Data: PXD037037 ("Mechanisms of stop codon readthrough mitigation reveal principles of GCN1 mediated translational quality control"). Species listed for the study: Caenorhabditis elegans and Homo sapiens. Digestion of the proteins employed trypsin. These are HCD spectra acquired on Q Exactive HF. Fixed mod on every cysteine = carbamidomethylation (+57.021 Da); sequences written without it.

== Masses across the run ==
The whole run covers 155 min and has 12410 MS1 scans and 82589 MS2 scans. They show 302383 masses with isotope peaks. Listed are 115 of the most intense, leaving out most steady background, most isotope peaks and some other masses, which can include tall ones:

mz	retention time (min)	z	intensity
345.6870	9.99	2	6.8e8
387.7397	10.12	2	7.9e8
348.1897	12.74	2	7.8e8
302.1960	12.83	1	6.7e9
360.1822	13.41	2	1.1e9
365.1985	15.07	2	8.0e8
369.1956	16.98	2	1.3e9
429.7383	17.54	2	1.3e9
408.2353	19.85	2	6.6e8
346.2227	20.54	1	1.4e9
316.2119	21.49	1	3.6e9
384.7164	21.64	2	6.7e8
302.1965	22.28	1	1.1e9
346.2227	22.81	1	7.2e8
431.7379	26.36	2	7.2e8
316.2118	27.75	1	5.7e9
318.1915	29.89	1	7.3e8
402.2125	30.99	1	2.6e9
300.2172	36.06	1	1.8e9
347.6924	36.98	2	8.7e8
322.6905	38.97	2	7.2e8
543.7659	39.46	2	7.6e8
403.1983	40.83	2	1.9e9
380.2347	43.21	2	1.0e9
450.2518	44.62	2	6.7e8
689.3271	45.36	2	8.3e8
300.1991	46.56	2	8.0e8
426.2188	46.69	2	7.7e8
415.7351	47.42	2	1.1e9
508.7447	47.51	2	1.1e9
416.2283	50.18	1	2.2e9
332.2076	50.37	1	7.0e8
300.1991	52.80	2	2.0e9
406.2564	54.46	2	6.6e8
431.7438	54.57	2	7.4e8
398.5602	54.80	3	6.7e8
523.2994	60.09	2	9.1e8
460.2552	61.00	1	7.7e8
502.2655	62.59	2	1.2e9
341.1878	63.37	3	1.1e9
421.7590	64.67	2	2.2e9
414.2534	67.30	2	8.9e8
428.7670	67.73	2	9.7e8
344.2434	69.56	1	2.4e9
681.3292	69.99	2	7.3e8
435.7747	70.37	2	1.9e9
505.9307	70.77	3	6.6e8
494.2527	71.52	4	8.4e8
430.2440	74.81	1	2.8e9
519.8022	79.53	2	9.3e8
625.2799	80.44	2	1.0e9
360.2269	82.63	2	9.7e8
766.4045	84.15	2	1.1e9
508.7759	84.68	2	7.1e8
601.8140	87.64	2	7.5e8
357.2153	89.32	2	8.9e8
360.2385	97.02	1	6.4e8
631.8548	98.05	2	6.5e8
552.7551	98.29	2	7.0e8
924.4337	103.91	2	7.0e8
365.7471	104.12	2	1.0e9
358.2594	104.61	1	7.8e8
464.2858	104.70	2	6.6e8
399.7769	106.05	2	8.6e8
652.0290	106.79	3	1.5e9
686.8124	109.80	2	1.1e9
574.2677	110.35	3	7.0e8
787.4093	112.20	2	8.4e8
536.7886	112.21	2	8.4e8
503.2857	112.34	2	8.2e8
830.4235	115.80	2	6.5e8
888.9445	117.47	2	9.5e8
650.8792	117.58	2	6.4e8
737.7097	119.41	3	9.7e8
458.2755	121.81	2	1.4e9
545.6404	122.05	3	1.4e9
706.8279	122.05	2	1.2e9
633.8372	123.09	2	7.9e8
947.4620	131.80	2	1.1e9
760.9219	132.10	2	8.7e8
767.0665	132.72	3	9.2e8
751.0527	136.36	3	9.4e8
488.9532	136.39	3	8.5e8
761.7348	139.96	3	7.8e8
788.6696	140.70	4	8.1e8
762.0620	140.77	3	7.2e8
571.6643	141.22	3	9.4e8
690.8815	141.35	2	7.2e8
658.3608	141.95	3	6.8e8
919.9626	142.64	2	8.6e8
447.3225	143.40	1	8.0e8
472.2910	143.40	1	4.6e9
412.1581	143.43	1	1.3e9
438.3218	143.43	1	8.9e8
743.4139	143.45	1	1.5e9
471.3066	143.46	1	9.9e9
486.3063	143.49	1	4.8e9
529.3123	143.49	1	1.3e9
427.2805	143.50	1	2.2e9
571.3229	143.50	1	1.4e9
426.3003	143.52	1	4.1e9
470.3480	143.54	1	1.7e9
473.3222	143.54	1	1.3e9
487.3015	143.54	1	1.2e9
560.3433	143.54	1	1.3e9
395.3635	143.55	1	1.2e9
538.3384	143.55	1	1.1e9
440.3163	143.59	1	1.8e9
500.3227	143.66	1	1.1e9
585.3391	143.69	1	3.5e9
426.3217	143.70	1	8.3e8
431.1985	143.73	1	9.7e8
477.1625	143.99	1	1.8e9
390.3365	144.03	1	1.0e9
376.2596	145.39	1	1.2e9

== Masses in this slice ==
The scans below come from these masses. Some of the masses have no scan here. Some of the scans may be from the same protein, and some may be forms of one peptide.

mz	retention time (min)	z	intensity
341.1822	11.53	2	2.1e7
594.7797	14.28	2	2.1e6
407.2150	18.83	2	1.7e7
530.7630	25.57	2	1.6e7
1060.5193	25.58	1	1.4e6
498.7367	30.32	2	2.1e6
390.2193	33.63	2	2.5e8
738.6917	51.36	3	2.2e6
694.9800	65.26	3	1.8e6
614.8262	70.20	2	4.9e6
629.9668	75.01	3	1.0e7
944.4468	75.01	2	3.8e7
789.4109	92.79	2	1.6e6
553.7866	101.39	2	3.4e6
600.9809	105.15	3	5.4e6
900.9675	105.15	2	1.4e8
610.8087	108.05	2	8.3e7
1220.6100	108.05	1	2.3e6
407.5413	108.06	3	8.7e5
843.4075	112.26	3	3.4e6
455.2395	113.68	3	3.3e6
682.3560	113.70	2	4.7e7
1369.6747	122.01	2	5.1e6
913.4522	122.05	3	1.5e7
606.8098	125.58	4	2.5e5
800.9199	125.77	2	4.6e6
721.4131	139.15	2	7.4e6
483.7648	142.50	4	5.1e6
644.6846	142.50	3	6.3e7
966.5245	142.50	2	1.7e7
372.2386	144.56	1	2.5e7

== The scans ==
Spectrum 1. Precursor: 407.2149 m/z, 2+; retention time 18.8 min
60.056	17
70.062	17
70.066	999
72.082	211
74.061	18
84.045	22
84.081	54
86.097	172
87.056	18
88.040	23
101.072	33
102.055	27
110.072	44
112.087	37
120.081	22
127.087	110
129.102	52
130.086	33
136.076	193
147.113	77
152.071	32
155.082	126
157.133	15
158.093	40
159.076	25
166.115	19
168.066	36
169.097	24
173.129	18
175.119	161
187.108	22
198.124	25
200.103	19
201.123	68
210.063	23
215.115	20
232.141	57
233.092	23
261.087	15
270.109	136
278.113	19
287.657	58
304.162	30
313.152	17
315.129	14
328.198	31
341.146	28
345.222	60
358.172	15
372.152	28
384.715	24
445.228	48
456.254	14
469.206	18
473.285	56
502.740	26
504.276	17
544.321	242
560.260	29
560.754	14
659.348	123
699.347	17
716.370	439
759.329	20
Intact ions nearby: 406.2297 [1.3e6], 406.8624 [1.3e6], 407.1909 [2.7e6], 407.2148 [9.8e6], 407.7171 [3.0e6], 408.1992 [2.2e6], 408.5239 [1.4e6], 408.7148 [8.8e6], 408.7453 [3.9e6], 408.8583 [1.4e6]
Candidate peptides:
1. PGDAQIGR (0.99)
Source protein: Eukaryotic translation initiation factor 3 subunit F (eif-3.F, Q18967)
What each peak is: 175.119 is y1 +R; 232.141 is y2 +G; 345.222 is y3 +I; 473.285 is y4 +Q; 544.321 is y5 +A; 659.348 is y6 +D; 716.370 is y7 +G; 155.082 is b2 +PG; 270.109 is b3 +D; 341.146 is b4 +A; 469.206 is b5 +Q; 158.093 is y1-NH3; 215.115 is y2-NH3; 328.198 is y3-NH3; 456.254 is y4-NH3; 699.347 is y7-NH3; 127.087 is a2; 313.152 is a4; 200.103 is internal-AQ; 315.129 is internal-DAQ; 372.152 is internal-GDAQ; 70.066 is immonium P; 84.045 is immonium Q-NH3; 86.097 is immonium L/I; 88.040 is immonium D; 101.072 is immonium Q; 112.087 is immonium R-NH3

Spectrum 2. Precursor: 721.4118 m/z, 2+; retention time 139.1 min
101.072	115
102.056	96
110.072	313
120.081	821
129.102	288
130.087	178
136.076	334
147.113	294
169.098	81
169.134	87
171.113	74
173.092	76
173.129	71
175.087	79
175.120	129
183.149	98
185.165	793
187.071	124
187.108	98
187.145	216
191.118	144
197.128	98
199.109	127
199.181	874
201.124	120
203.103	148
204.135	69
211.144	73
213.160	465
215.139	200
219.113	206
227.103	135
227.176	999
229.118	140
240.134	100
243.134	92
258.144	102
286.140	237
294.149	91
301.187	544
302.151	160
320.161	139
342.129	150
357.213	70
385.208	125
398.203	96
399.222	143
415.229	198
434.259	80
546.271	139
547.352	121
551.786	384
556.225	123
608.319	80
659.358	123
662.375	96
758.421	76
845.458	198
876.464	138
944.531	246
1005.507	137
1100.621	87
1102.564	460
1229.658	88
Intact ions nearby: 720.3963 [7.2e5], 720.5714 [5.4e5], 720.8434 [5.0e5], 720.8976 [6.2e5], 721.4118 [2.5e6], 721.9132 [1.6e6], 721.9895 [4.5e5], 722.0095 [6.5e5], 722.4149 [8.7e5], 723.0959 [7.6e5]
Candidate peptides:
1. LVEGVVSVIMNPGK (0.99)
Source protein: Exportin-7 (xpo-7, Q18476)
What each peak is: 147.113 is y1 +K; 204.135 is y2 +G; 301.187 is y3 +P; 415.229 is y4 +N; 546.271 is y5 +M; 659.358 is y6 +I; 758.421 is y7 +V; 845.458 is y8 +S; 944.531 is y9 +V; 1100.621 is y11 +GV; 1229.658 is y12 +E; 213.160 is b2 +LV; 399.222 is b4 +EG; 129.102 is y1-H2O; 130.087 is y1-NH3; 187.108 is y2-NH3; 398.203 is y4-NH3; 185.165 is a2; 286.140 is internal-VEG; 385.208 is internal-VEGV; 102.056 is immonium E

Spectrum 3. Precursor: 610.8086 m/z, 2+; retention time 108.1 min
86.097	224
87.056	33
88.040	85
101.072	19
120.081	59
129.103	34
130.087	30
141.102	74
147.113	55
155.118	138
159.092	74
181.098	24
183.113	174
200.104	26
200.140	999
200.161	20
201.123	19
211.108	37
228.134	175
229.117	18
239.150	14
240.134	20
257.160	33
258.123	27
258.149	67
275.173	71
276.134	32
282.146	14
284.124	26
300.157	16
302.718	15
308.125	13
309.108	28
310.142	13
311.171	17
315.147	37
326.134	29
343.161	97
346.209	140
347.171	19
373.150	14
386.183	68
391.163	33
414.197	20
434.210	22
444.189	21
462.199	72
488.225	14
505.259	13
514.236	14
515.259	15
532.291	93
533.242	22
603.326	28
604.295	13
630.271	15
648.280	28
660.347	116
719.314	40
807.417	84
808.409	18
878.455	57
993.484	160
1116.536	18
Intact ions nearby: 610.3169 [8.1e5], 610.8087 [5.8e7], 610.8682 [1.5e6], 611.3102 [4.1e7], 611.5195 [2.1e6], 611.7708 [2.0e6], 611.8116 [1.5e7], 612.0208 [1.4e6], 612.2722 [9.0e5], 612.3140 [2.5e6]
Candidate peptides:
1. NIDAFGAWAQK (0.99)
Source protein: Calponin homology domain-containing protein (chdp-1, P91027)
What each peak is: 147.113 is y1 +K; 275.173 is y2 +Q; 346.209 is y3 +A; 532.291 is y4 +W; 603.326 is y5 +A; 660.347 is y6 +G; 807.417 is y7 +F; 878.455 is y8 +A; 993.484 is y9 +D; 228.134 is b2 +NI; 343.161 is b3 +D; 414.197 is b4 +A; 129.103 is y1-H2O; 130.087 is y1-NH3; 257.160 is y2-H2O; 515.259 is y4-NH3; 211.108 is b2-NH3; 326.134 is b3-NH3; 87.056 is a1; 200.140 is a2; 200.104 is internal-AQ; 201.123 is internal-ID-CO; 229.117 is internal-ID; 258.123 is internal-AW; 276.134 is internal-AFG; 300.157 is internal-IDA; 315.147 is internal-GAW; 347.171 is internal-AFGA; 386.183 is internal-WAQ; 391.163 is internal-DAFG; 86.097 is immonium L/I; 88.040 is immonium D; 101.072 is immonium Q; 120.081 is immonium F; 159.092 is immonium W

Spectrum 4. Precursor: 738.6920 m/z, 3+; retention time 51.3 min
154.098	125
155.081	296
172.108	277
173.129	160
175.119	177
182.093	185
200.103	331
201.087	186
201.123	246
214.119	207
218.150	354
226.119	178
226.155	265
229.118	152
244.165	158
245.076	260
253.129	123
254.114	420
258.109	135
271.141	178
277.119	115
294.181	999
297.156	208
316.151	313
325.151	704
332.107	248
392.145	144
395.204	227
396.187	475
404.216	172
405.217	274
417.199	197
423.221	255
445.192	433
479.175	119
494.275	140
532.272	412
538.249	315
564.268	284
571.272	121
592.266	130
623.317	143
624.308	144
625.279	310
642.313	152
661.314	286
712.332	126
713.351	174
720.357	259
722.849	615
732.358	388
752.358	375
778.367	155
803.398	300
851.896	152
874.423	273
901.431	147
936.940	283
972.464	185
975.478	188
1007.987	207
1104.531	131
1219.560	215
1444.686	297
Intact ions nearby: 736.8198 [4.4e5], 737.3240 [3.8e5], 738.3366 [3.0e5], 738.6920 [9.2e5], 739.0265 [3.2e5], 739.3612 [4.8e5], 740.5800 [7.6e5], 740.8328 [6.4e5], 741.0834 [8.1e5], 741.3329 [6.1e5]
Candidate peptides:
1. QAAAAVEEPKDETAAAEGAGEAK (0.99)
Source protein: Calponin homology domain-containing protein (chdp-1, P91027)
What each peak is: 218.150 is y2 +AK; 404.216 is y4 +GE; 532.272 is y6 +GA; 661.314 is y7 +E; 732.358 is y8 +A; 803.398 is y9 +A; 874.423 is y10 +A; 975.478 is y11 +T; 1104.531 is y12 +E; 1219.560 is y13 +D; 1444.686 is y15 +PK; 722.849 is y15++; 851.896 is y17++ +EE; 901.431 is y18++ +V; 936.940 is y19++ +A; 972.464 is y20++ +A; 1007.987 is y21++ +A; 200.103 is b2 +QA; 271.141 is b3 +A; 201.123 is y2-NH3; 778.367 is y16-H2O++; 182.093 is b2-H2O; 253.129 is b3-H2O; 254.114 is b3-NH3; 325.151 is b4-NH3; 395.204 is b5-H2O; 396.187 is b5-NH3; 494.275 is b6-H2O; 623.317 is b7-H2O; 624.308 is b7-NH3; 752.358 is b8-H2O; 172.108 is a2; 201.087 is internal-AE; 214.119 is internal-AAA; 226.155 is internal-PK; 229.118 is internal-VE; 245.076 is internal-DE; 258.109 is internal-AEG; 571.272 is internal-PKDET; 642.313 is internal-PKDETA

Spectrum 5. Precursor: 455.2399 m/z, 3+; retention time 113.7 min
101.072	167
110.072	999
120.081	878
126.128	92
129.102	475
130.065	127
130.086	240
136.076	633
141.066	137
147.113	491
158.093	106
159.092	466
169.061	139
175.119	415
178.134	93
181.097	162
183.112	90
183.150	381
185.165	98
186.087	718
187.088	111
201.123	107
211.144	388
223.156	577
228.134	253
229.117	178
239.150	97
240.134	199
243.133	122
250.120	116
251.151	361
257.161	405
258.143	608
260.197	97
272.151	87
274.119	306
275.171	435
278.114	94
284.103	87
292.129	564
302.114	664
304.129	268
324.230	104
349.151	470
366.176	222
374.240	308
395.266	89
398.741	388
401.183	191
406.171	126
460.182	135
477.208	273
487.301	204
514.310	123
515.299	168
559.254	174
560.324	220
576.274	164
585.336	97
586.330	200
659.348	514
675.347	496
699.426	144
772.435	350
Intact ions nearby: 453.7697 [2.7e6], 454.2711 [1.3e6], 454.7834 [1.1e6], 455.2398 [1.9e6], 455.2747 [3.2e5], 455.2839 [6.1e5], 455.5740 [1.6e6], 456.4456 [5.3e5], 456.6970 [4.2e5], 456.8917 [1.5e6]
Candidate peptides:
1. ANYQVIDWVQK (0.99)
Source protein: Calponin homology domain-containing protein (chdp-1, P91027)
What each peak is: 147.113 is y1 +K; 275.171 is y2 +Q; 374.240 is y3 +V; 560.324 is y4 +W; 675.347 is y5 +D; 186.087 is b2 +AN; 349.151 is b3 +Y; 477.208 is b4 +Q; 576.274 is b5 +V; 129.102 is y1-H2O; 130.086 is y1-NH3; 257.161 is y2-H2O; 258.143 is y2-NH3; 272.151 is y4-NH3++; 169.061 is b2-NH3; 460.182 is b4-NH3; 559.254 is b5-NH3; 158.093 is a2; 401.183 is internal-DWV; 406.171 is internal-NYQ; 101.072 is immonium Q; 136.076 is immonium Y; 159.092 is immonium W

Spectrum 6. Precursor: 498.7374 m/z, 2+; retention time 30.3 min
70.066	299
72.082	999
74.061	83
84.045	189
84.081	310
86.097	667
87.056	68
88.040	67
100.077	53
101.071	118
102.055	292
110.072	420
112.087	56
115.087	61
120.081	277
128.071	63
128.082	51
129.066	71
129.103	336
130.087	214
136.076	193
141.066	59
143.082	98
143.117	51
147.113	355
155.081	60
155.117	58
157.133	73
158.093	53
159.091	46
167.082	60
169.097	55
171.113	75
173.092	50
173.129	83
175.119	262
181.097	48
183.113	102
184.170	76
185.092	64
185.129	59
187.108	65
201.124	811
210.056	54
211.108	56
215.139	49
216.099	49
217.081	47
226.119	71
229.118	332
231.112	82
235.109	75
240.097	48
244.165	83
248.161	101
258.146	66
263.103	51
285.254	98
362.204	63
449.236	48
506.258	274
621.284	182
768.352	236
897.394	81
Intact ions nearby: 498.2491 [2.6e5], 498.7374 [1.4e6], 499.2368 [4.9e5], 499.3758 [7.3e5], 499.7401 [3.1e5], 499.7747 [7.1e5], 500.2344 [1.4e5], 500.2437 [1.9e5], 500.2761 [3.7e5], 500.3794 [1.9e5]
Candidate peptides:
1. VEFDGSNTK (0.99)
Source protein: Small ribosomal subunit protein mS35 mitochondrial conserved domain-containing protein (mrps-35, Q9NEI6)
What each peak is: 147.113 is y1 +K; 248.161 is y2 +T; 362.204 is y3 +N; 449.236 is y4 +S; 506.258 is y5 +G; 621.284 is y6 +D; 768.352 is y7 +F; 897.394 is y8 +E; 229.118 is b2 +VE; 129.103 is y1-H2O; 130.087 is y1-NH3; 211.108 is b2-H2O; 201.124 is a2; 216.099 is internal-NT; 235.109 is internal-FD-CO; 263.103 is internal-FD; 72.082 is immonium V; 74.061 is immonium T; 84.045 is immonium E-H2O; 84.081 is immonium K-NH3; 87.056 is immonium N; 88.040 is immonium D; 102.055 is immonium E; 120.081 is immonium F

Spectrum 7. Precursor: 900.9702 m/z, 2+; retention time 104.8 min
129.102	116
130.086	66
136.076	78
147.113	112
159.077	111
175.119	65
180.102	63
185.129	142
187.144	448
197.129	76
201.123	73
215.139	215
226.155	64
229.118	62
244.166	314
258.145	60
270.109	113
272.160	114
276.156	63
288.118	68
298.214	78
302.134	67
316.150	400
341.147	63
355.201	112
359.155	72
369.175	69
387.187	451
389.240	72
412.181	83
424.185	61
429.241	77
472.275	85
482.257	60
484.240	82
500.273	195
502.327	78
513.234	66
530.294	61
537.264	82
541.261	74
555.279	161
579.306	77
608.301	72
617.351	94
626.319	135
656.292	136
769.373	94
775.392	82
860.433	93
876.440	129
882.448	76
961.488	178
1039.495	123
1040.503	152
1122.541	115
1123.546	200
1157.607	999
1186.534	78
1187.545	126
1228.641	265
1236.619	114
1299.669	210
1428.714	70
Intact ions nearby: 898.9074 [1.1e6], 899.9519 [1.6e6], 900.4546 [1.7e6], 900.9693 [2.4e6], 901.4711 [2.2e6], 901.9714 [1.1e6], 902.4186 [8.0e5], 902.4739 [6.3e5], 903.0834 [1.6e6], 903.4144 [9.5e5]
Candidate peptides:
1. TLGTEAAPVTNEDLLEK (0.99)
Source protein: Calponin homology domain-containing protein (chdp-1, P91027)
What each peak is: 147.113 is y1 +K; 276.156 is y2 +E; 389.240 is y3 +L; 502.327 is y4 +L; 617.351 is y5 +D; 860.433 is y7 +NE; 961.488 is y8 +T; 1157.607 is y10 +PV; 579.306 is y10++; 1228.641 is y11 +A; 1299.669 is y12 +A; 1428.714 is y13 +E; 215.139 is b2 +TL; 272.160 is b3 +G; 129.102 is y1-H2O; 130.086 is y1-NH3; 258.145 is y2-H2O; 197.129 is b2-H2O; 355.201 is b4-H2O; 484.240 is b5-H2O; 555.279 is b6-H2O; 626.319 is b7-H2O; 187.144 is a2; 244.166 is a3; 159.077 is internal-GT; 201.123 is internal-VT; 229.118 is internal-DL; 270.109 is internal-GTE-H2O; 288.118 is internal-GTE; 302.134 is internal-TEA; 359.155 is internal-GTEA; 369.175 is internal-EAAP; 541.261 is internal-PVTNE; 656.292 is internal-PVTNED

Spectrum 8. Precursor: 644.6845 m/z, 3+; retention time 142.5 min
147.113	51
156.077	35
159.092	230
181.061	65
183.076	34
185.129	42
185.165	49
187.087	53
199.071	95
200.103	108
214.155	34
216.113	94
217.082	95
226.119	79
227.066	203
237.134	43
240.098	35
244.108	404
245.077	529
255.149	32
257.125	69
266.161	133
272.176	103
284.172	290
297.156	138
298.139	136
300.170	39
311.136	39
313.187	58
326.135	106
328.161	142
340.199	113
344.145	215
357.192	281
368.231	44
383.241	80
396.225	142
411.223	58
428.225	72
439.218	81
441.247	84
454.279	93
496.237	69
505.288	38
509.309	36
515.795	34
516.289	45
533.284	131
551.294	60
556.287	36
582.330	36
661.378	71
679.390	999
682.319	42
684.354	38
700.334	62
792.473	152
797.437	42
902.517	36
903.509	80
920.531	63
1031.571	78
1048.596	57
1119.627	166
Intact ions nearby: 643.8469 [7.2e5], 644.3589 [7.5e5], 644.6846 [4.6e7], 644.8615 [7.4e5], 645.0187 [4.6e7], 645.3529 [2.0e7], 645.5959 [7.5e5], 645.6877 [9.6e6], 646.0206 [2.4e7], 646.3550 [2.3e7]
Candidate peptides:
1. EDVLGWIAQQIPQAVHK (0.99)
Source protein: Calponin homology domain-containing protein (chdp-1, P91027)
What each peak is: 147.113 is y1 +K; 284.172 is y2 +H; 383.241 is y3 +V; 454.279 is y4 +A; 582.330 is y5 +Q; 679.390 is y6 +P; 340.199 is y6++; 792.473 is y7 +I; 920.531 is y8 +Q; 1048.596 is y9 +Q; 1119.627 is y10 +A; 245.077 is b2 +ED; 344.145 is b3 +V; 700.334 is b6 +LGW; 266.161 is y2-H2O; 903.509 is y8-NH3; 1031.571 is y9-NH3; 516.289 is y9-NH3++; 227.066 is b2-H2O; 326.135 is b3-H2O; 439.218 is b4-H2O; 496.237 is b5-H2O; 682.319 is b6-H2O; 217.082 is a2; 185.129 is internal-IA; 200.103 is internal-AQ; 216.113 is internal-GW-CO; 226.119 is internal-PQ; 237.134 is internal-VH; 244.108 is internal-GW; 257.125 is internal-QQ; 272.176 is internal-WI-CO; 297.156 is internal-PQA; 300.170 is internal-WI; 313.187 is internal-IAQ; 328.161 is internal-AQQ; 357.192 is internal-LGW; 396.225 is internal-PQAV; 441.247 is internal-IAQQ; 533.284 is internal-PQAVH; 159.092 is immonium W

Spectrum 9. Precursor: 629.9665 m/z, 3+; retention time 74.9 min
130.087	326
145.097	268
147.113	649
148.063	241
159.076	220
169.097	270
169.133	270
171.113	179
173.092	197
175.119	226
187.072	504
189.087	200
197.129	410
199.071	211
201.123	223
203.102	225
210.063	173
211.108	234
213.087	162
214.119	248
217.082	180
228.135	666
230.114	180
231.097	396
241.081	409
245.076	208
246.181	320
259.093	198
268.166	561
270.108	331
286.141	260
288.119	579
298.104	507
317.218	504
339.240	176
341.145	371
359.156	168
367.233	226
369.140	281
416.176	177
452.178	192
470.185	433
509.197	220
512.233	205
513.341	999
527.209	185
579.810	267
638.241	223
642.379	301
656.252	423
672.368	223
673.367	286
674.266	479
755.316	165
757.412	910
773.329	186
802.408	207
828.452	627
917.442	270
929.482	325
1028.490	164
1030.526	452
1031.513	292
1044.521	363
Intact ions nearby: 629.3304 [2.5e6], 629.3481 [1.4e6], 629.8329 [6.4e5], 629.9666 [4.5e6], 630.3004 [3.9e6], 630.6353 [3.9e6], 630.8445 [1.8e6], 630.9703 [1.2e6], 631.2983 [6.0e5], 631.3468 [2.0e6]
Candidate peptides:
1. EEGATGEVADTADEPVAVK (0.99)
Source protein: Calponin homology domain-containing protein (chdp-1, P91027)
What each peak is: 147.113 is y1 +K; 246.181 is y2 +V; 317.218 is y3 +A; 513.341 is y5 +PV; 642.379 is y6 +E; 757.412 is y7 +D; 828.452 is y8 +A; 929.482 is y9 +T; 1044.521 is y10 +D; 259.093 is b2 +EE; 674.266 is b7; 773.329 is b8 +V; 130.087 is y1-NH3; 241.081 is b2-H2O; 298.104 is b3-H2O; 369.140 is b4-H2O; 470.185 is b5-H2O; 527.209 is b6-H2O; 656.252 is b7-H2O; 755.316 is b8-H2O; 231.097 is a2; 288.119 is a3; 145.097 is internal-AT-CO; 159.076 is internal-TG; 169.133 is internal-PV-CO; 171.113 is internal-VA; 173.092 is internal-AT; 187.072 is internal-EG; 189.087 is internal-DT-CO; 197.129 is internal-PV; 199.071 is internal-DT-H2O; 217.082 is internal-DT; 230.114 is internal-GAT; 245.076 is internal-DE; 268.166 is internal-PVA; 286.141 is internal-GEV; 359.156 is internal-EGAT; 367.233 is internal-PVAV

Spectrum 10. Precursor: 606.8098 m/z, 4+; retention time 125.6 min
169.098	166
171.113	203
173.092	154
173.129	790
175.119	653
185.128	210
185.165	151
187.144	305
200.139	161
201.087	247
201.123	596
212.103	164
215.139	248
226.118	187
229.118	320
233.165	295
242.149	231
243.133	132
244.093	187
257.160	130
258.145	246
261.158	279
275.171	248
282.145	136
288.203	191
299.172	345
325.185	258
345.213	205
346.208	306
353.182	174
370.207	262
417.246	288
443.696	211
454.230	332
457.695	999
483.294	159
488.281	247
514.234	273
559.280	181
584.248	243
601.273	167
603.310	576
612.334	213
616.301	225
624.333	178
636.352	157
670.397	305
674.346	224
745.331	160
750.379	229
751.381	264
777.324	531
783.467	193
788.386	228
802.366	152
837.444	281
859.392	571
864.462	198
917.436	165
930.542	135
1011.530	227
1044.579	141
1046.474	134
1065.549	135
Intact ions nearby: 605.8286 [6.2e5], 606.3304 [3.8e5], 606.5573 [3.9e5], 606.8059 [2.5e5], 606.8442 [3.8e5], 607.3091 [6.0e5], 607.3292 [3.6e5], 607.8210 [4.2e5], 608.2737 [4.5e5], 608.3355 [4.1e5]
Candidate peptides:
1. LANALEPGAVEVAAAEENADAAAQK via the M+1 peak (0.99)
Source protein: Calponin homology domain-containing protein (chdp-1, P91027)
What each peak is: 275.171 is y2 +QK; 346.208 is y3 +A; 417.246 is y4 +A; 488.281 is y5 +A; 603.310 is y6 +D; 674.346 is y7 +A; 788.386 is y8 +N; 917.436 is y9 +E; 1046.474 is y10 +E; 185.128 is b2 +LA; 299.172 is b3 +N; 370.207 is b4 +A; 483.294 is b5 +L; 612.334 is b6 +E; 837.444 is b9 +PGA; 1065.549 is b11 +VE; 257.160 is y2-H2O; 258.145 is y2-NH3; 282.145 is b3-NH3; 353.182 is b4-NH3; 226.118 is internal-PGA; 242.149 is internal-VAA; 325.185 is internal-PGAV; 454.230 is internal-PGAVE

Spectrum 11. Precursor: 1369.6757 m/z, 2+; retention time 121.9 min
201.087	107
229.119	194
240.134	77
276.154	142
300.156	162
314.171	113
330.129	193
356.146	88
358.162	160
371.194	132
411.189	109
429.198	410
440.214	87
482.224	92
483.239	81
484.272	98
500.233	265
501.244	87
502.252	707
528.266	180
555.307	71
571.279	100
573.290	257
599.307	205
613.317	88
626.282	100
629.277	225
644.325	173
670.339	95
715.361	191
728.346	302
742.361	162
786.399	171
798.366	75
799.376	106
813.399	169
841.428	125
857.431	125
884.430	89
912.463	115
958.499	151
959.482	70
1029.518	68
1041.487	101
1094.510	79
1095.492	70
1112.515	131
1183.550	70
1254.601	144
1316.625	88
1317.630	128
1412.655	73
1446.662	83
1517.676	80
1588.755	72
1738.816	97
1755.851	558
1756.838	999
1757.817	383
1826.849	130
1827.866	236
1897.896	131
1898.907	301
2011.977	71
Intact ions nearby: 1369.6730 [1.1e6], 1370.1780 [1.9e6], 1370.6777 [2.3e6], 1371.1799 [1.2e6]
Candidate peptides:
1. VEEAVAEIAAPAAAEGETATAAAAAPEEK (0.99)
Source protein: Calponin homology domain-containing protein (chdp-1, P91027)
What each peak is: 276.154 is y2 +EK; 502.252 is y4 +PE; 573.290 is y5 +A; 644.325 is y6 +A; 715.361 is y7 +A; 786.399 is y8 +A; 857.431 is y9 +A; 958.499 is y10 +T; 1029.518 is y11 +A; 1316.625 is y14 +GET; 1755.851 is y19; 1826.849 is y20 +A; 1897.896 is y21 +A; 229.119 is b2 +VE; 358.162 is b3 +E; 429.198 is b4 +A; 528.266 is b5 +V; 599.307 is b6 +A; 728.346 is b7 +E; 841.428 is b8 +I; 912.463 is b9 +A; 1738.816 is y19-NH3; 411.189 is b4-H2O; 201.087 is internal-EA; 240.134 is internal-AAP; 300.156 is internal-EAV; 314.171 is internal-AEI; 330.129 is internal-EEA; 356.146 is internal-PEE; 371.194 is internal-EAVA; 440.214 is internal-PAAAE; 1317.630 is y14 iso1; 1827.866 is y20 iso1

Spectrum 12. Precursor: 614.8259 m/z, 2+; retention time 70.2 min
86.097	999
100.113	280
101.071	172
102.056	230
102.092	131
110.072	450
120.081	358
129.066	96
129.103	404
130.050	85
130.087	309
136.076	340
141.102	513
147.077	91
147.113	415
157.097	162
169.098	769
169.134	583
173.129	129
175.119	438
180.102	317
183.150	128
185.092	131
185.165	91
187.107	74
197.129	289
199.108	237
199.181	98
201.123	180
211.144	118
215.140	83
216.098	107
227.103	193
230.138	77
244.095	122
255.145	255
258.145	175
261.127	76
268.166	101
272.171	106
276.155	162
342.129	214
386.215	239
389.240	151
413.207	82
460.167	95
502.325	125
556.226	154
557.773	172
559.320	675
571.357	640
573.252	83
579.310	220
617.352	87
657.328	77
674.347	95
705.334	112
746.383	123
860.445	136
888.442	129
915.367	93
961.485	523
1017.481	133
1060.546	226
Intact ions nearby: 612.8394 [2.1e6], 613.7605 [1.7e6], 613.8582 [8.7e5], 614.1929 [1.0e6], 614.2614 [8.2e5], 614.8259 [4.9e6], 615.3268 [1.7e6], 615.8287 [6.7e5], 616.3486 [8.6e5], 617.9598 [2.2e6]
Compared with scan 7, this peptide measures about 572.29 Da lighter. Recurring here: that scan's y1, y2, y3, y4, y5, y7, y8 and y10++.
Candidate peptides:
1. APVTNEDLLEK (0.99)
Source protein: Calponin homology domain-containing protein (chdp-1, P91027)
What each peak is: 147.113 is y1 +K; 276.155 is y2 +E; 389.240 is y3 +L; 502.325 is y4 +L; 617.352 is y5 +D; 860.445 is y7 +NE; 961.485 is y8 +T; 1060.546 is y9 +V; 579.310 is y10++ +P; 169.098 is b2 +AP; 268.166 is b3 +V; 129.103 is y1-H2O; 130.087 is y1-NH3; 258.145 is y2-H2O; 141.102 is a2; 460.167 is internal-TNED; 86.097 is immonium L/I; 102.056 is immonium E

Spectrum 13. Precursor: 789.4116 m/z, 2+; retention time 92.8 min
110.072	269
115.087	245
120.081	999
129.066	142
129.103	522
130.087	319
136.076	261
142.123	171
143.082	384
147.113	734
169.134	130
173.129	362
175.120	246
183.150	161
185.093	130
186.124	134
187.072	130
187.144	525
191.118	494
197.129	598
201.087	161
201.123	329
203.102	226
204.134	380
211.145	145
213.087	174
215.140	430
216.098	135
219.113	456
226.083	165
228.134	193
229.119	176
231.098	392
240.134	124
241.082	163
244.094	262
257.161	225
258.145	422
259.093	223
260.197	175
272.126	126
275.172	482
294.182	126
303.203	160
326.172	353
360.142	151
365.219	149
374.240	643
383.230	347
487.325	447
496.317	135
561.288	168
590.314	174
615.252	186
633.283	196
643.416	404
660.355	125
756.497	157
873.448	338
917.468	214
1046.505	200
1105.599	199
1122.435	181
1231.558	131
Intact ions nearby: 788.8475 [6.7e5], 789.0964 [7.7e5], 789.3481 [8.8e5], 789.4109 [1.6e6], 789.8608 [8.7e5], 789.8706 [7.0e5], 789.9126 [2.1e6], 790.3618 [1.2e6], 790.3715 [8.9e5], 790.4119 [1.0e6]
Candidate peptides:
1. ITEESDM[Oxidation]LGVIVQK (0.99)
Source protein: Exportin-7 (xpo-7, Q18476)
What each peak is: 147.113 is y1 +K; 275.172 is y2 +Q; 374.240 is y3 +V; 487.325 is y4 +I; 643.416 is y6 +GV; 756.497 is y7 +L; 1105.599 is y10 +SDM[Oxidation]; 215.140 is b2 +IT; 129.103 is y1-H2O; 130.087 is y1-NH3; 257.161 is y2-H2O; 258.145 is y2-NH3; 197.129 is b2-H2O; 326.172 is b3-H2O; 187.144 is a2; 360.142 is internal-TEE

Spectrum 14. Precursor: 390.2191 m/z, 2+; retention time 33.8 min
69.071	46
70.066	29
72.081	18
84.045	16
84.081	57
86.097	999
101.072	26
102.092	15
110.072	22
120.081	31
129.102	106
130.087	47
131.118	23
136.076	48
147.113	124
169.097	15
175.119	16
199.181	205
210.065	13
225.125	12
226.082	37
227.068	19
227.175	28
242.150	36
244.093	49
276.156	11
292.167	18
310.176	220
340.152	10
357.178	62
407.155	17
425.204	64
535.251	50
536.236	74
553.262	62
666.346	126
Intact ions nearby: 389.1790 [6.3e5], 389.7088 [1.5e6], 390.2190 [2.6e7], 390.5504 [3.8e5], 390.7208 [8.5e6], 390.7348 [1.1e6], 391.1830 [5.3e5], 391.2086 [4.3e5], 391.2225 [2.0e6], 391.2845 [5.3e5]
Candidate peptides: unassigned

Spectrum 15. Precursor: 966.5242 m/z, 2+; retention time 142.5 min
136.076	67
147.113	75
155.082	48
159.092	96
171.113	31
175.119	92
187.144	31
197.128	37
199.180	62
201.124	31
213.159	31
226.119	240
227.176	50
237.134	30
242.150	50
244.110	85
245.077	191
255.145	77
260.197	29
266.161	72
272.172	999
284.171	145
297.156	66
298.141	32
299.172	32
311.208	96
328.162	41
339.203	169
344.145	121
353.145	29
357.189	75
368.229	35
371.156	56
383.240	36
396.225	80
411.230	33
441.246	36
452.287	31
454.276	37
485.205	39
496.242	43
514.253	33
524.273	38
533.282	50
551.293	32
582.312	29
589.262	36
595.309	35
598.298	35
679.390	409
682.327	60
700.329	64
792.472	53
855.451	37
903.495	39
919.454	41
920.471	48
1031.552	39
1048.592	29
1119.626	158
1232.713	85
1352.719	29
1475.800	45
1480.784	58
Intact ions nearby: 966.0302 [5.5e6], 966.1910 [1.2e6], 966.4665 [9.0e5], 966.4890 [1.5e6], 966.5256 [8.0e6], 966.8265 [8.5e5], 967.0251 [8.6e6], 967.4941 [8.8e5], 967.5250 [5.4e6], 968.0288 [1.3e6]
Same neutral mass as scan 8, in a different charge state and at about the same time. The peaks in common include scan 8's y1, y2, y3, y4, y6, y7, y9 and y10.
Candidate peptides:
1. EDVLGWIAQQIPQAVHK (0.99)
Source protein: Calponin homology domain-containing protein (chdp-1, P91027)
What each peak is: 147.113 is y1 +K; 284.171 is y2 +H; 383.240 is y3 +V; 454.276 is y4 +A; 679.390 is y6 +PQ; 792.472 is y7 +I; 1048.592 is y9 +QQ; 1119.626 is y10 +A; 1232.713 is y11 +I; 1475.800 is y13 +GW; 245.077 is b2 +ED; 344.145 is b3 +V; 514.253 is b5 +LG; 700.329 is b6 +W; 266.161 is y2-H2O; 496.242 is b5-H2O; 297.156 is internal-PQA; 299.172 is internal-QAV; 328.162 is internal-AQQ; 339.203 is internal-QIP; 357.189 is internal-LGW; 396.225 is internal-PQAV; 441.246 is internal-IAQQ; 533.282 is internal-PQAVH; 159.092 is immonium W

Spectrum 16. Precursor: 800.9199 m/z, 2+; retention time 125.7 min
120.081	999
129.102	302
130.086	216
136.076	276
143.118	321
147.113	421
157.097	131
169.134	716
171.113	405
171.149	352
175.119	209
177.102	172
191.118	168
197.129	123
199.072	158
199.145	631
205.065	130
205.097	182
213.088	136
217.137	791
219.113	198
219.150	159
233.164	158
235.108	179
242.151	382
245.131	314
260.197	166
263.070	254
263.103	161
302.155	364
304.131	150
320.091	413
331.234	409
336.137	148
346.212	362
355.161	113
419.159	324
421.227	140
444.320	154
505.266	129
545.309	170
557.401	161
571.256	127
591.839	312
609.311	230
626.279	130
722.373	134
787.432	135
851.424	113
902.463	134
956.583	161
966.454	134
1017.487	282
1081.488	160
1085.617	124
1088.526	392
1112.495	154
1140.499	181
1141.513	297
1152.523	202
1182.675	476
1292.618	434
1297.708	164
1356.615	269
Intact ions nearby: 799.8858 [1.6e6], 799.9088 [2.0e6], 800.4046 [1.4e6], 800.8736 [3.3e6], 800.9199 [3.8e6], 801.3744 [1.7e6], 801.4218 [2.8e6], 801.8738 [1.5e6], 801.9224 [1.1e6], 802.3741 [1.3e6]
Candidate peptides:
1. VGM[Oxidation]DPEGDNILIAIK (0.99)
Source protein: Exportin-7 (xpo-7, Q18476)
What each peak is: 147.113 is y1 +K; 260.197 is y2 +I; 331.234 is y3 +A; 444.320 is y4 +I; 557.401 is y5 +L; 956.583 is y9; 1085.617 is y10 +E; 1182.675 is y11 +P; 591.839 is y11++; 1297.708 is y12 +D; 157.097 is b2 +VG; 304.131 is b3 +M[Oxidation]; 419.159 is b4 +D; 130.086 is y1-NH3; 355.161 is b4-CH4SO; 1140.499 is b11-NH3; 129.102 is a2; 320.091 is internal-GM[Oxidation]D; 626.279 is internal-PEGDNI

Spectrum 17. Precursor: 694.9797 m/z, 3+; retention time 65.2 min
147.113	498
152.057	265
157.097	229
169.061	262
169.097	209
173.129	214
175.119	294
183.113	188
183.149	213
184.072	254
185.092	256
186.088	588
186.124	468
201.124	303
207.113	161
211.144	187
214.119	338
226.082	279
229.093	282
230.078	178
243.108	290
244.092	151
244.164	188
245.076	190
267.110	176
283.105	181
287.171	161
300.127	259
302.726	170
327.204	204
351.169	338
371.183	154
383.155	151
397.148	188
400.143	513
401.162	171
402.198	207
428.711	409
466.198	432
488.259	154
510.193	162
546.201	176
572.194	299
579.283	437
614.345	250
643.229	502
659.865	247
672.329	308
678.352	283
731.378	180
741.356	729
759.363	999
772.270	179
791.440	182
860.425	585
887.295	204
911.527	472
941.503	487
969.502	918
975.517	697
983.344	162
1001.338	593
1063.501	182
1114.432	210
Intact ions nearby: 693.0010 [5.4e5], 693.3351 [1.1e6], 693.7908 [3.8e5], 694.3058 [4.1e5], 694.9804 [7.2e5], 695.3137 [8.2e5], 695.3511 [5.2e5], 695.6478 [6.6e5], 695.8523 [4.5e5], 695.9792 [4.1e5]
Candidate peptides:
1. LRSGEESPLLNDEAGDHED (0.99)
Source protein: Major facilitator superfamily (MFS) profile domain-containing protein (CELE_T10C6.6, H2FLL7)
What each peak is: 400.143 is y3 +HED; 572.194 is y5 +GD; 643.229 is y6 +A; 772.270 is y7 +E; 887.295 is y8 +D; 1001.338 is y9 +N; 1114.432 is y10 +L; 672.329 is b6; 759.363 is b7 +S; 428.711 is b8++ +P; 969.502 is b9 +L; 245.076 is y2-H2O; 983.344 is y9-H2O; 741.356 is b7-H2O; 371.183 is b7-H2O++; 941.503 is a9; 244.092 is internal-AGD

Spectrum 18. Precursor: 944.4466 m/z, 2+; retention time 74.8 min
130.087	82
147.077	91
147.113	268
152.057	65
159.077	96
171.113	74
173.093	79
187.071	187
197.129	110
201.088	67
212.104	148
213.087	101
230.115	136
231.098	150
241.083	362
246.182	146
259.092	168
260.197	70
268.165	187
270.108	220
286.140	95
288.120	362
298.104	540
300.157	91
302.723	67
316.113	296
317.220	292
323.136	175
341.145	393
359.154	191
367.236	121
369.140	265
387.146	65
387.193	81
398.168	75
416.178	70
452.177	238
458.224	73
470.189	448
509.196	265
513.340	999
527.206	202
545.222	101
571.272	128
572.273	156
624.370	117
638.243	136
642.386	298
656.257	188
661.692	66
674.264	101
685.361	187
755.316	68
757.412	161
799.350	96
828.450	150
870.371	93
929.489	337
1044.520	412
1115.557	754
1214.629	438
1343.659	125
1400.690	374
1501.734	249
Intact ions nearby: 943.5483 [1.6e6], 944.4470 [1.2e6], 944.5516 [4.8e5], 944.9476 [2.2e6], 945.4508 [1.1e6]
The same neutral mass as scan 9, at another charge and at about the same time. Shared peaks include that scan's y2, y3, y5, y6, y7, y8, y9 and y10.
Candidate peptides:
1. EEGATGEVADTADEPVAVK (0.99)
Source protein: Calponin homology domain-containing protein (chdp-1, P91027)
What each peak is: 147.113 is y1 +K; 246.182 is y2 +V; 317.220 is y3 +A; 513.340 is y5 +PV; 642.386 is y6 +E; 757.412 is y7 +D; 828.450 is y8 +A; 929.489 is y9 +T; 1044.520 is y10 +D; 1115.557 is y11 +A; 1214.629 is y12 +V; 1343.659 is y13 +E; 1400.690 is y14 +G; 1501.734 is y15 +T; 259.092 is b2 +EE; 316.113 is b3 +G; 387.146 is b4 +A; 545.222 is b6 +TG; 674.264 is b7 +E; 130.087 is y1-NH3; 624.370 is y6-H2O; 241.083 is b2-H2O; 298.104 is b3-H2O; 369.140 is b4-H2O; 470.189 is b5-H2O; 527.206 is b6-H2O; 656.257 is b7-H2O; 755.316 is b8-H2O; 231.098 is a2; 288.120 is a3; 359.154 is a4; 159.077 is internal-TG; 171.113 is internal-VA; 173.093 is internal-AT; 187.071 is internal-EG; 197.129 is internal-PV; 212.104 is internal-GAT-H2O; 230.115 is internal-GAT; 268.165 is internal-PVA; 286.140 is internal-GEV; 300.157 is internal-EVA; 367.236 is internal-PVAV

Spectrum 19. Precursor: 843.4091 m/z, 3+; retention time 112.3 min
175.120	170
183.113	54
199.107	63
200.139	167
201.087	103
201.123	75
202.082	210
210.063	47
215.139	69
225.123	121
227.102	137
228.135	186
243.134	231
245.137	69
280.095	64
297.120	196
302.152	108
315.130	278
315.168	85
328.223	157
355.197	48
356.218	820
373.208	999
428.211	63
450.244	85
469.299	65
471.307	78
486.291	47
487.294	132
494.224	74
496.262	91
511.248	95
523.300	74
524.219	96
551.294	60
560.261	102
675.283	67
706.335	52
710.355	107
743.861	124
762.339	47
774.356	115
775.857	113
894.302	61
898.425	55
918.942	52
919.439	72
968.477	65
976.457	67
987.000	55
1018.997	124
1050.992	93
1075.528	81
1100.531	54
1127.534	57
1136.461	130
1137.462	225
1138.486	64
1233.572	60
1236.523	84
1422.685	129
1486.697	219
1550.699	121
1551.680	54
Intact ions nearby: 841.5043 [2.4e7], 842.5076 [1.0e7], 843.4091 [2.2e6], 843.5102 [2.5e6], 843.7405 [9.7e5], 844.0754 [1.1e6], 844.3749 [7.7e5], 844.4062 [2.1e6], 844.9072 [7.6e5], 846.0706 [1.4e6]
Candidate peptides:
1. [Acetyl]-ASNLTVNVHPGVYM[Oxidation]NVVDTHM[Oxidation]R (0.90)
Source protein: Eukaryotic translation initiation factor 3 subunit F (eif-3.F, Q18967)
What each peak is: 175.120 is y1 +R; 560.261 is y4 +THM[Oxidation]; 675.283 is y5 +D; 774.356 is y6 +V; 1550.699 is y13; 775.857 is y13++; 1050.992 is y18++; 201.087 is b2 +[Acetyl]-AS; 315.130 is b3 +N; 428.211 is b4 +L; 496.262 is y4-CH4SO; 710.355 is y6-CH4SO; 1233.572 is y10-CH4SO; 743.861 is y13-CH4SO++; 1018.997 is y18-CH4SO++; 297.120 is b3-H2O; 511.248 is b5-H2O; 918.942 is b17-NH3++; 976.457 is b18-NH3++; 315.168 is internal-SNL; 450.244 is internal-VNVH; 524.219 is internal-VYM[Oxidation]N; 919.439 is b17-NH3++ iso1

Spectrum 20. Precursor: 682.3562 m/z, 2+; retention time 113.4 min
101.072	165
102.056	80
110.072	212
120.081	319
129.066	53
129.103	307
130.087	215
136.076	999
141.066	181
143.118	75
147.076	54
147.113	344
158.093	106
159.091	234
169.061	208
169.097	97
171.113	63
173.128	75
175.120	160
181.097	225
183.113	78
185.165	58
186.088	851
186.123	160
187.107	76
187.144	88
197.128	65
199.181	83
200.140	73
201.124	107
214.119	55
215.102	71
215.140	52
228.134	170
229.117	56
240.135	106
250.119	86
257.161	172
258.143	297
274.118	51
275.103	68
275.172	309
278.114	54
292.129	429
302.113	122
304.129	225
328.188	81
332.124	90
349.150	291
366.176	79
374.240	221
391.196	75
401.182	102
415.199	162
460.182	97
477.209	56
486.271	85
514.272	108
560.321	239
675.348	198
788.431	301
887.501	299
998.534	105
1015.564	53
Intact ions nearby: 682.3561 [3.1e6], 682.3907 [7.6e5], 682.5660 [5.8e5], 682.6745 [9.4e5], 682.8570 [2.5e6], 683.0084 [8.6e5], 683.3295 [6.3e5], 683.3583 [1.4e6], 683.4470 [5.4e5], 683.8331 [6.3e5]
The same neutral mass as scan 5, in a different charge state and at about the same time. Shared peaks include that scan's b2, b3, b4, y1, y2, y3, y4 and y5.
Candidate peptides:
1. ANYQVIDWVQK (0.99)
Source protein: Calponin homology domain-containing protein (chdp-1, P91027)
What each peak is: 147.113 is y1 +K; 275.172 is y2 +Q; 374.240 is y3 +V; 560.321 is y4 +W; 675.348 is y5 +D; 788.431 is y6 +I; 887.501 is y7 +V; 1015.564 is y8 +Q; 186.088 is b2 +AN; 349.150 is b3 +Y; 477.209 is b4 +Q; 129.103 is y1-H2O; 130.087 is y1-NH3; 257.161 is y2-H2O; 258.143 is y2-NH3; 998.534 is y8-NH3; 169.061 is b2-NH3; 332.124 is b3-NH3; 460.182 is b4-NH3; 158.093 is a2; 200.140 is internal-QV-CO; 201.124 is internal-ID-CO; 228.134 is internal-QV; 229.117 is internal-ID; 250.119 is internal-NY-CO; 274.118 is internal-DW-CO; 278.114 is internal-NY; 292.129 is internal-YQ; 302.113 is internal-DW; 328.188 is internal-VID; 391.196 is internal-YQV; 401.182 is internal-DWV; 415.199 is internal-IDW; 101.072 is immonium Q; 136.076 is immonium Y; 159.091 is immonium W

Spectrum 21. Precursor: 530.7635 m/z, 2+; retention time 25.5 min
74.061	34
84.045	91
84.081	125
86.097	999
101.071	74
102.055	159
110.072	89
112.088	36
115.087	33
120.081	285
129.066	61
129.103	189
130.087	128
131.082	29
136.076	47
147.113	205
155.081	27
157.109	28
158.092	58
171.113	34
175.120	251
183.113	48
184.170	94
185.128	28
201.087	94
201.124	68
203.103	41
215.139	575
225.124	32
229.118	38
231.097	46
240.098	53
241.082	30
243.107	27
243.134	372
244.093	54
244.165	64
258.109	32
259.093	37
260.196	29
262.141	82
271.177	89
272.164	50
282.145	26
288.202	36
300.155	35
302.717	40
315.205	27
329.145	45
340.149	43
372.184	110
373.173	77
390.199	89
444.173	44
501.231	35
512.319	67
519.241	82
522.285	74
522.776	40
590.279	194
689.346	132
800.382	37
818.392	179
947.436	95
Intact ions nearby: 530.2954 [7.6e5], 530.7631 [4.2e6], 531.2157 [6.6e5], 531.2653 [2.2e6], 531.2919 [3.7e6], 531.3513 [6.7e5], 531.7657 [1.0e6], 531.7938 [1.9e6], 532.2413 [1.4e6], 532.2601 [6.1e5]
Candidate peptides:
1. IEEVAEQDK (0.99)
Source protein: Calponin homology domain-containing protein (chdp-1, P91027)
What each peak is: 147.113 is y1 +K; 262.141 is y2 +D; 390.199 is y3 +Q; 519.241 is y4 +E; 590.279 is y5 +A; 689.346 is y6 +V; 818.392 is y7 +E; 947.436 is y8 +E; 243.134 is b2 +IE; 129.103 is y1-H2O; 130.087 is y1-NH3; 372.184 is y3-H2O; 373.173 is y3-NH3; 501.231 is y4-H2O; 800.382 is y7-H2O; 225.124 is b2-H2O; 215.139 is a2; 171.113 is internal-VA; 201.087 is internal-AE; 201.124 is internal-EV-CO; 229.118 is internal-EV; 231.097 is internal-EE-CO; 240.098 is internal-EQ-H2O; 241.082 is internal-EE-H2O; 244.093 is internal-QD; 258.109 is internal-EQ; 259.093 is internal-EE; 282.145 is internal-EVA-H2O; 300.155 is internal-EVA; 329.145 is internal-AEQ; 444.173 is internal-AEQD; 84.045 is immonium E-H2O; 84.081 is immonium K-NH3; 86.097 is immonium L/I; 101.071 is immonium Q; 102.055 is immonium E

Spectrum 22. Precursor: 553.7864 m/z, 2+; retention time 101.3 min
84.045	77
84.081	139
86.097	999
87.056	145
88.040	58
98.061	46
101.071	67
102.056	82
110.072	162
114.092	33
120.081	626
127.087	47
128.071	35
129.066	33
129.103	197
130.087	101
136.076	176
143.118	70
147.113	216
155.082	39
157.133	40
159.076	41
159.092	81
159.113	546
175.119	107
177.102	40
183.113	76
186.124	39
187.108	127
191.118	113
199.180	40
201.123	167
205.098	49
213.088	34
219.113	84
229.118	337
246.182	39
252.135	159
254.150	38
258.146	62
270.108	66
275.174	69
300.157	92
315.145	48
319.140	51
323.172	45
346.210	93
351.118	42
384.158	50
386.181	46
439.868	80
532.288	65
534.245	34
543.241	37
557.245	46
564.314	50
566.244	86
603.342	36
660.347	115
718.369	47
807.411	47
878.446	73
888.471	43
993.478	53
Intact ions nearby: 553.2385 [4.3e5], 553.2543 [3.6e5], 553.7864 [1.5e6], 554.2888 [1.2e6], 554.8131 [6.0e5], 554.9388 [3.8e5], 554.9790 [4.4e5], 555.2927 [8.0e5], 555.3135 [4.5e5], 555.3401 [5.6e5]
Against scan 3, this peptide measures about 114.04 Da lighter. Shared peaks include that scan's y1, y2, y3, y4, y6, y7, y8 and y9. Shifted by that mass: scan 3's b3 to 229.118 (b2 here), b4 to 300.157 (b3 here).
Candidate peptides:
1. IDAFGAWAQK (0.99)
Source protein: Calponin homology domain-containing protein (chdp-1, P91027)
What each peak is: 147.113 is y1 +K; 275.174 is y2 +Q; 346.210 is y3 +A; 532.288 is y4 +W; 660.347 is y6 +GA; 807.411 is y7 +F; 878.446 is y8 +A; 993.478 is y9 +D; 229.118 is b2 +ID; 300.157 is b3 +A; 129.103 is y1-H2O; 130.087 is y1-NH3; 258.146 is y2-NH3; 201.123 is a2; 129.066 is internal-GA; 177.102 is internal-FG-CO; 191.118 is internal-AF-CO; 205.098 is internal-FG; 219.113 is internal-AF; 315.145 is internal-GAW; 386.181 is internal-WAQ; 84.045 is immonium Q-NH3; 84.081 is immonium K-NH3; 86.097 is immonium L/I; 88.040 is immonium D; 101.071 is immonium Q; 120.081 is immonium F; 159.092 is immonium W

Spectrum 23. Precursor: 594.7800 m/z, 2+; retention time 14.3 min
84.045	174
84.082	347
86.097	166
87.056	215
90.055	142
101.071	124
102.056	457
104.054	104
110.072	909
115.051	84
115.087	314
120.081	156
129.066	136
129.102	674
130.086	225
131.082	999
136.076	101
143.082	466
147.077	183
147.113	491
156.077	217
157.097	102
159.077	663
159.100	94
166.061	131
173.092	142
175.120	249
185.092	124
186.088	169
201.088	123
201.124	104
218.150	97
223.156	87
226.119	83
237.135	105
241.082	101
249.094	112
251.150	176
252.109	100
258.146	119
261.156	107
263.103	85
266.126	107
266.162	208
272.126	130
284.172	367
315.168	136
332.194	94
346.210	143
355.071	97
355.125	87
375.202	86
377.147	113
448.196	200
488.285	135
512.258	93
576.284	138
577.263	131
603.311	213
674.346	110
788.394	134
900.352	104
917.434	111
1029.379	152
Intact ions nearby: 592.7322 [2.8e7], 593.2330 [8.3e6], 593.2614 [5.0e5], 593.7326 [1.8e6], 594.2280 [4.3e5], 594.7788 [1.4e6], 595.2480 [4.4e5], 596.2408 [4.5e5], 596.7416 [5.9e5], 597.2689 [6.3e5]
Candidate peptides:
1. AAEENADAAAQK (0.99)
Source protein: Calponin homology domain-containing protein (chdp-1, P91027)
What each peak is: 147.113 is y1 +K; 346.210 is y3 +AQ; 488.285 is y5 +AA; 603.311 is y6 +D; 674.346 is y7 +A; 788.394 is y8 +N; 917.434 is y9 +E; 143.082 is b2 +AA; 272.126 is b3 +E; 129.102 is y1-H2O; 130.086 is y1-NH3; 258.146 is y2-NH3; 115.087 is a2; 84.045 is immonium E-H2O; 84.082 is immonium K-NH3; 87.056 is immonium N; 101.071 is immonium Q; 102.056 is immonium E

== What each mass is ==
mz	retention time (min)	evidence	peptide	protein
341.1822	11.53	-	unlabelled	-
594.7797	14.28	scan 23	AAEENADAAAQK	chdp-1
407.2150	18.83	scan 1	PGDAQIGR	eif-3.F
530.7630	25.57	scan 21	IEEVAEQDK	chdp-1
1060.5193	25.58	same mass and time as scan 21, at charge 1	IEEVAEQDK	chdp-1
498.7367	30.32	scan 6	VEFDGSNTK	mrps-35
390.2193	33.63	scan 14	unlabelled	-
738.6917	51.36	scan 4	QAAAAVEEPKDETAAAEGAGEAK	chdp-1
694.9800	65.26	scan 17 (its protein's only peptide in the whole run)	LRSGEESPLLNDEAGDHED	Major facilitator superfamily (MFS) profile domain-containing protein (H2FLL7) (rests on one peptide)
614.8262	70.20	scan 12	APVTNEDLLEK	chdp-1
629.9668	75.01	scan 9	EEGATGEVADTADEPVAVK	chdp-1
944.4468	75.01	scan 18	EEGATGEVADTADEPVAVK	chdp-1
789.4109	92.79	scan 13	ITEESDM[Oxidation]LGVIVQK	xpo-7
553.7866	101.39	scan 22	IDAFGAWAQK	chdp-1
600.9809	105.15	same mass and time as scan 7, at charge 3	TLGTEAAPVTNEDLLEK	chdp-1
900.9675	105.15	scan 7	TLGTEAAPVTNEDLLEK	chdp-1
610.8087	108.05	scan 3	NIDAFGAWAQK	chdp-1
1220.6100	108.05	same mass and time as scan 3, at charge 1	NIDAFGAWAQK	chdp-1
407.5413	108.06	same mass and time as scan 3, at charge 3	NIDAFGAWAQK	chdp-1
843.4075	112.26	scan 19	[Acetyl]-ASNLTVNVHPGVYM[Oxidation]NVVDTHM[Oxidation]R	eif-3.F
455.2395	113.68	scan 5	ANYQVIDWVQK	chdp-1
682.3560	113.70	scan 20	ANYQVIDWVQK	chdp-1
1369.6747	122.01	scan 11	VEEAVAEIAAPAAAEGETATAAAAAPEEK	chdp-1
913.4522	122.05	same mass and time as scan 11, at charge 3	VEEAVAEIAAPAAAEGETATAAAAAPEEK	chdp-1
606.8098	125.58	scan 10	LANALEPGAVEVAAAEENADAAAQK via the M+1 peak	chdp-1
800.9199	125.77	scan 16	VGM[Oxidation]DPEGDNILIAIK	xpo-7
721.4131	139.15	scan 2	LVEGVVSVIMNPGK	xpo-7
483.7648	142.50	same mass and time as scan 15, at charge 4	EDVLGWIAQQIPQAVHK	chdp-1
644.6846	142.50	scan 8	EDVLGWIAQQIPQAVHK	chdp-1
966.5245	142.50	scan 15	EDVLGWIAQQIPQAVHK	chdp-1
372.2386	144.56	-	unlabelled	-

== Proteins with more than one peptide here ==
- Scans 1 and 19: 2 peptides of Eukaryotic translation initiation factor 3 subunit F (eif-3.F, Q18967). These scans cover residues 2-23 and 235-242 of its 294 residues.
- Scans 2, 13 and 16: 3 peptides of Exportin-7 (xpo-7, Q18476). These scans cover residues 310-323, 588-601 and 966-980 of its 1096 residues.
- Scans 3, 4, 5, 7, 8, 9, 10, 11, 12, 15, 18, 20, 21, 22 and 23: 12 peptides of Calponin homology domain-containing protein (chdp-1, P91027). These scans cover residues 8-16, 40-68, 106-133, 170-194, 200-227 and 285-326 of its 338 residues.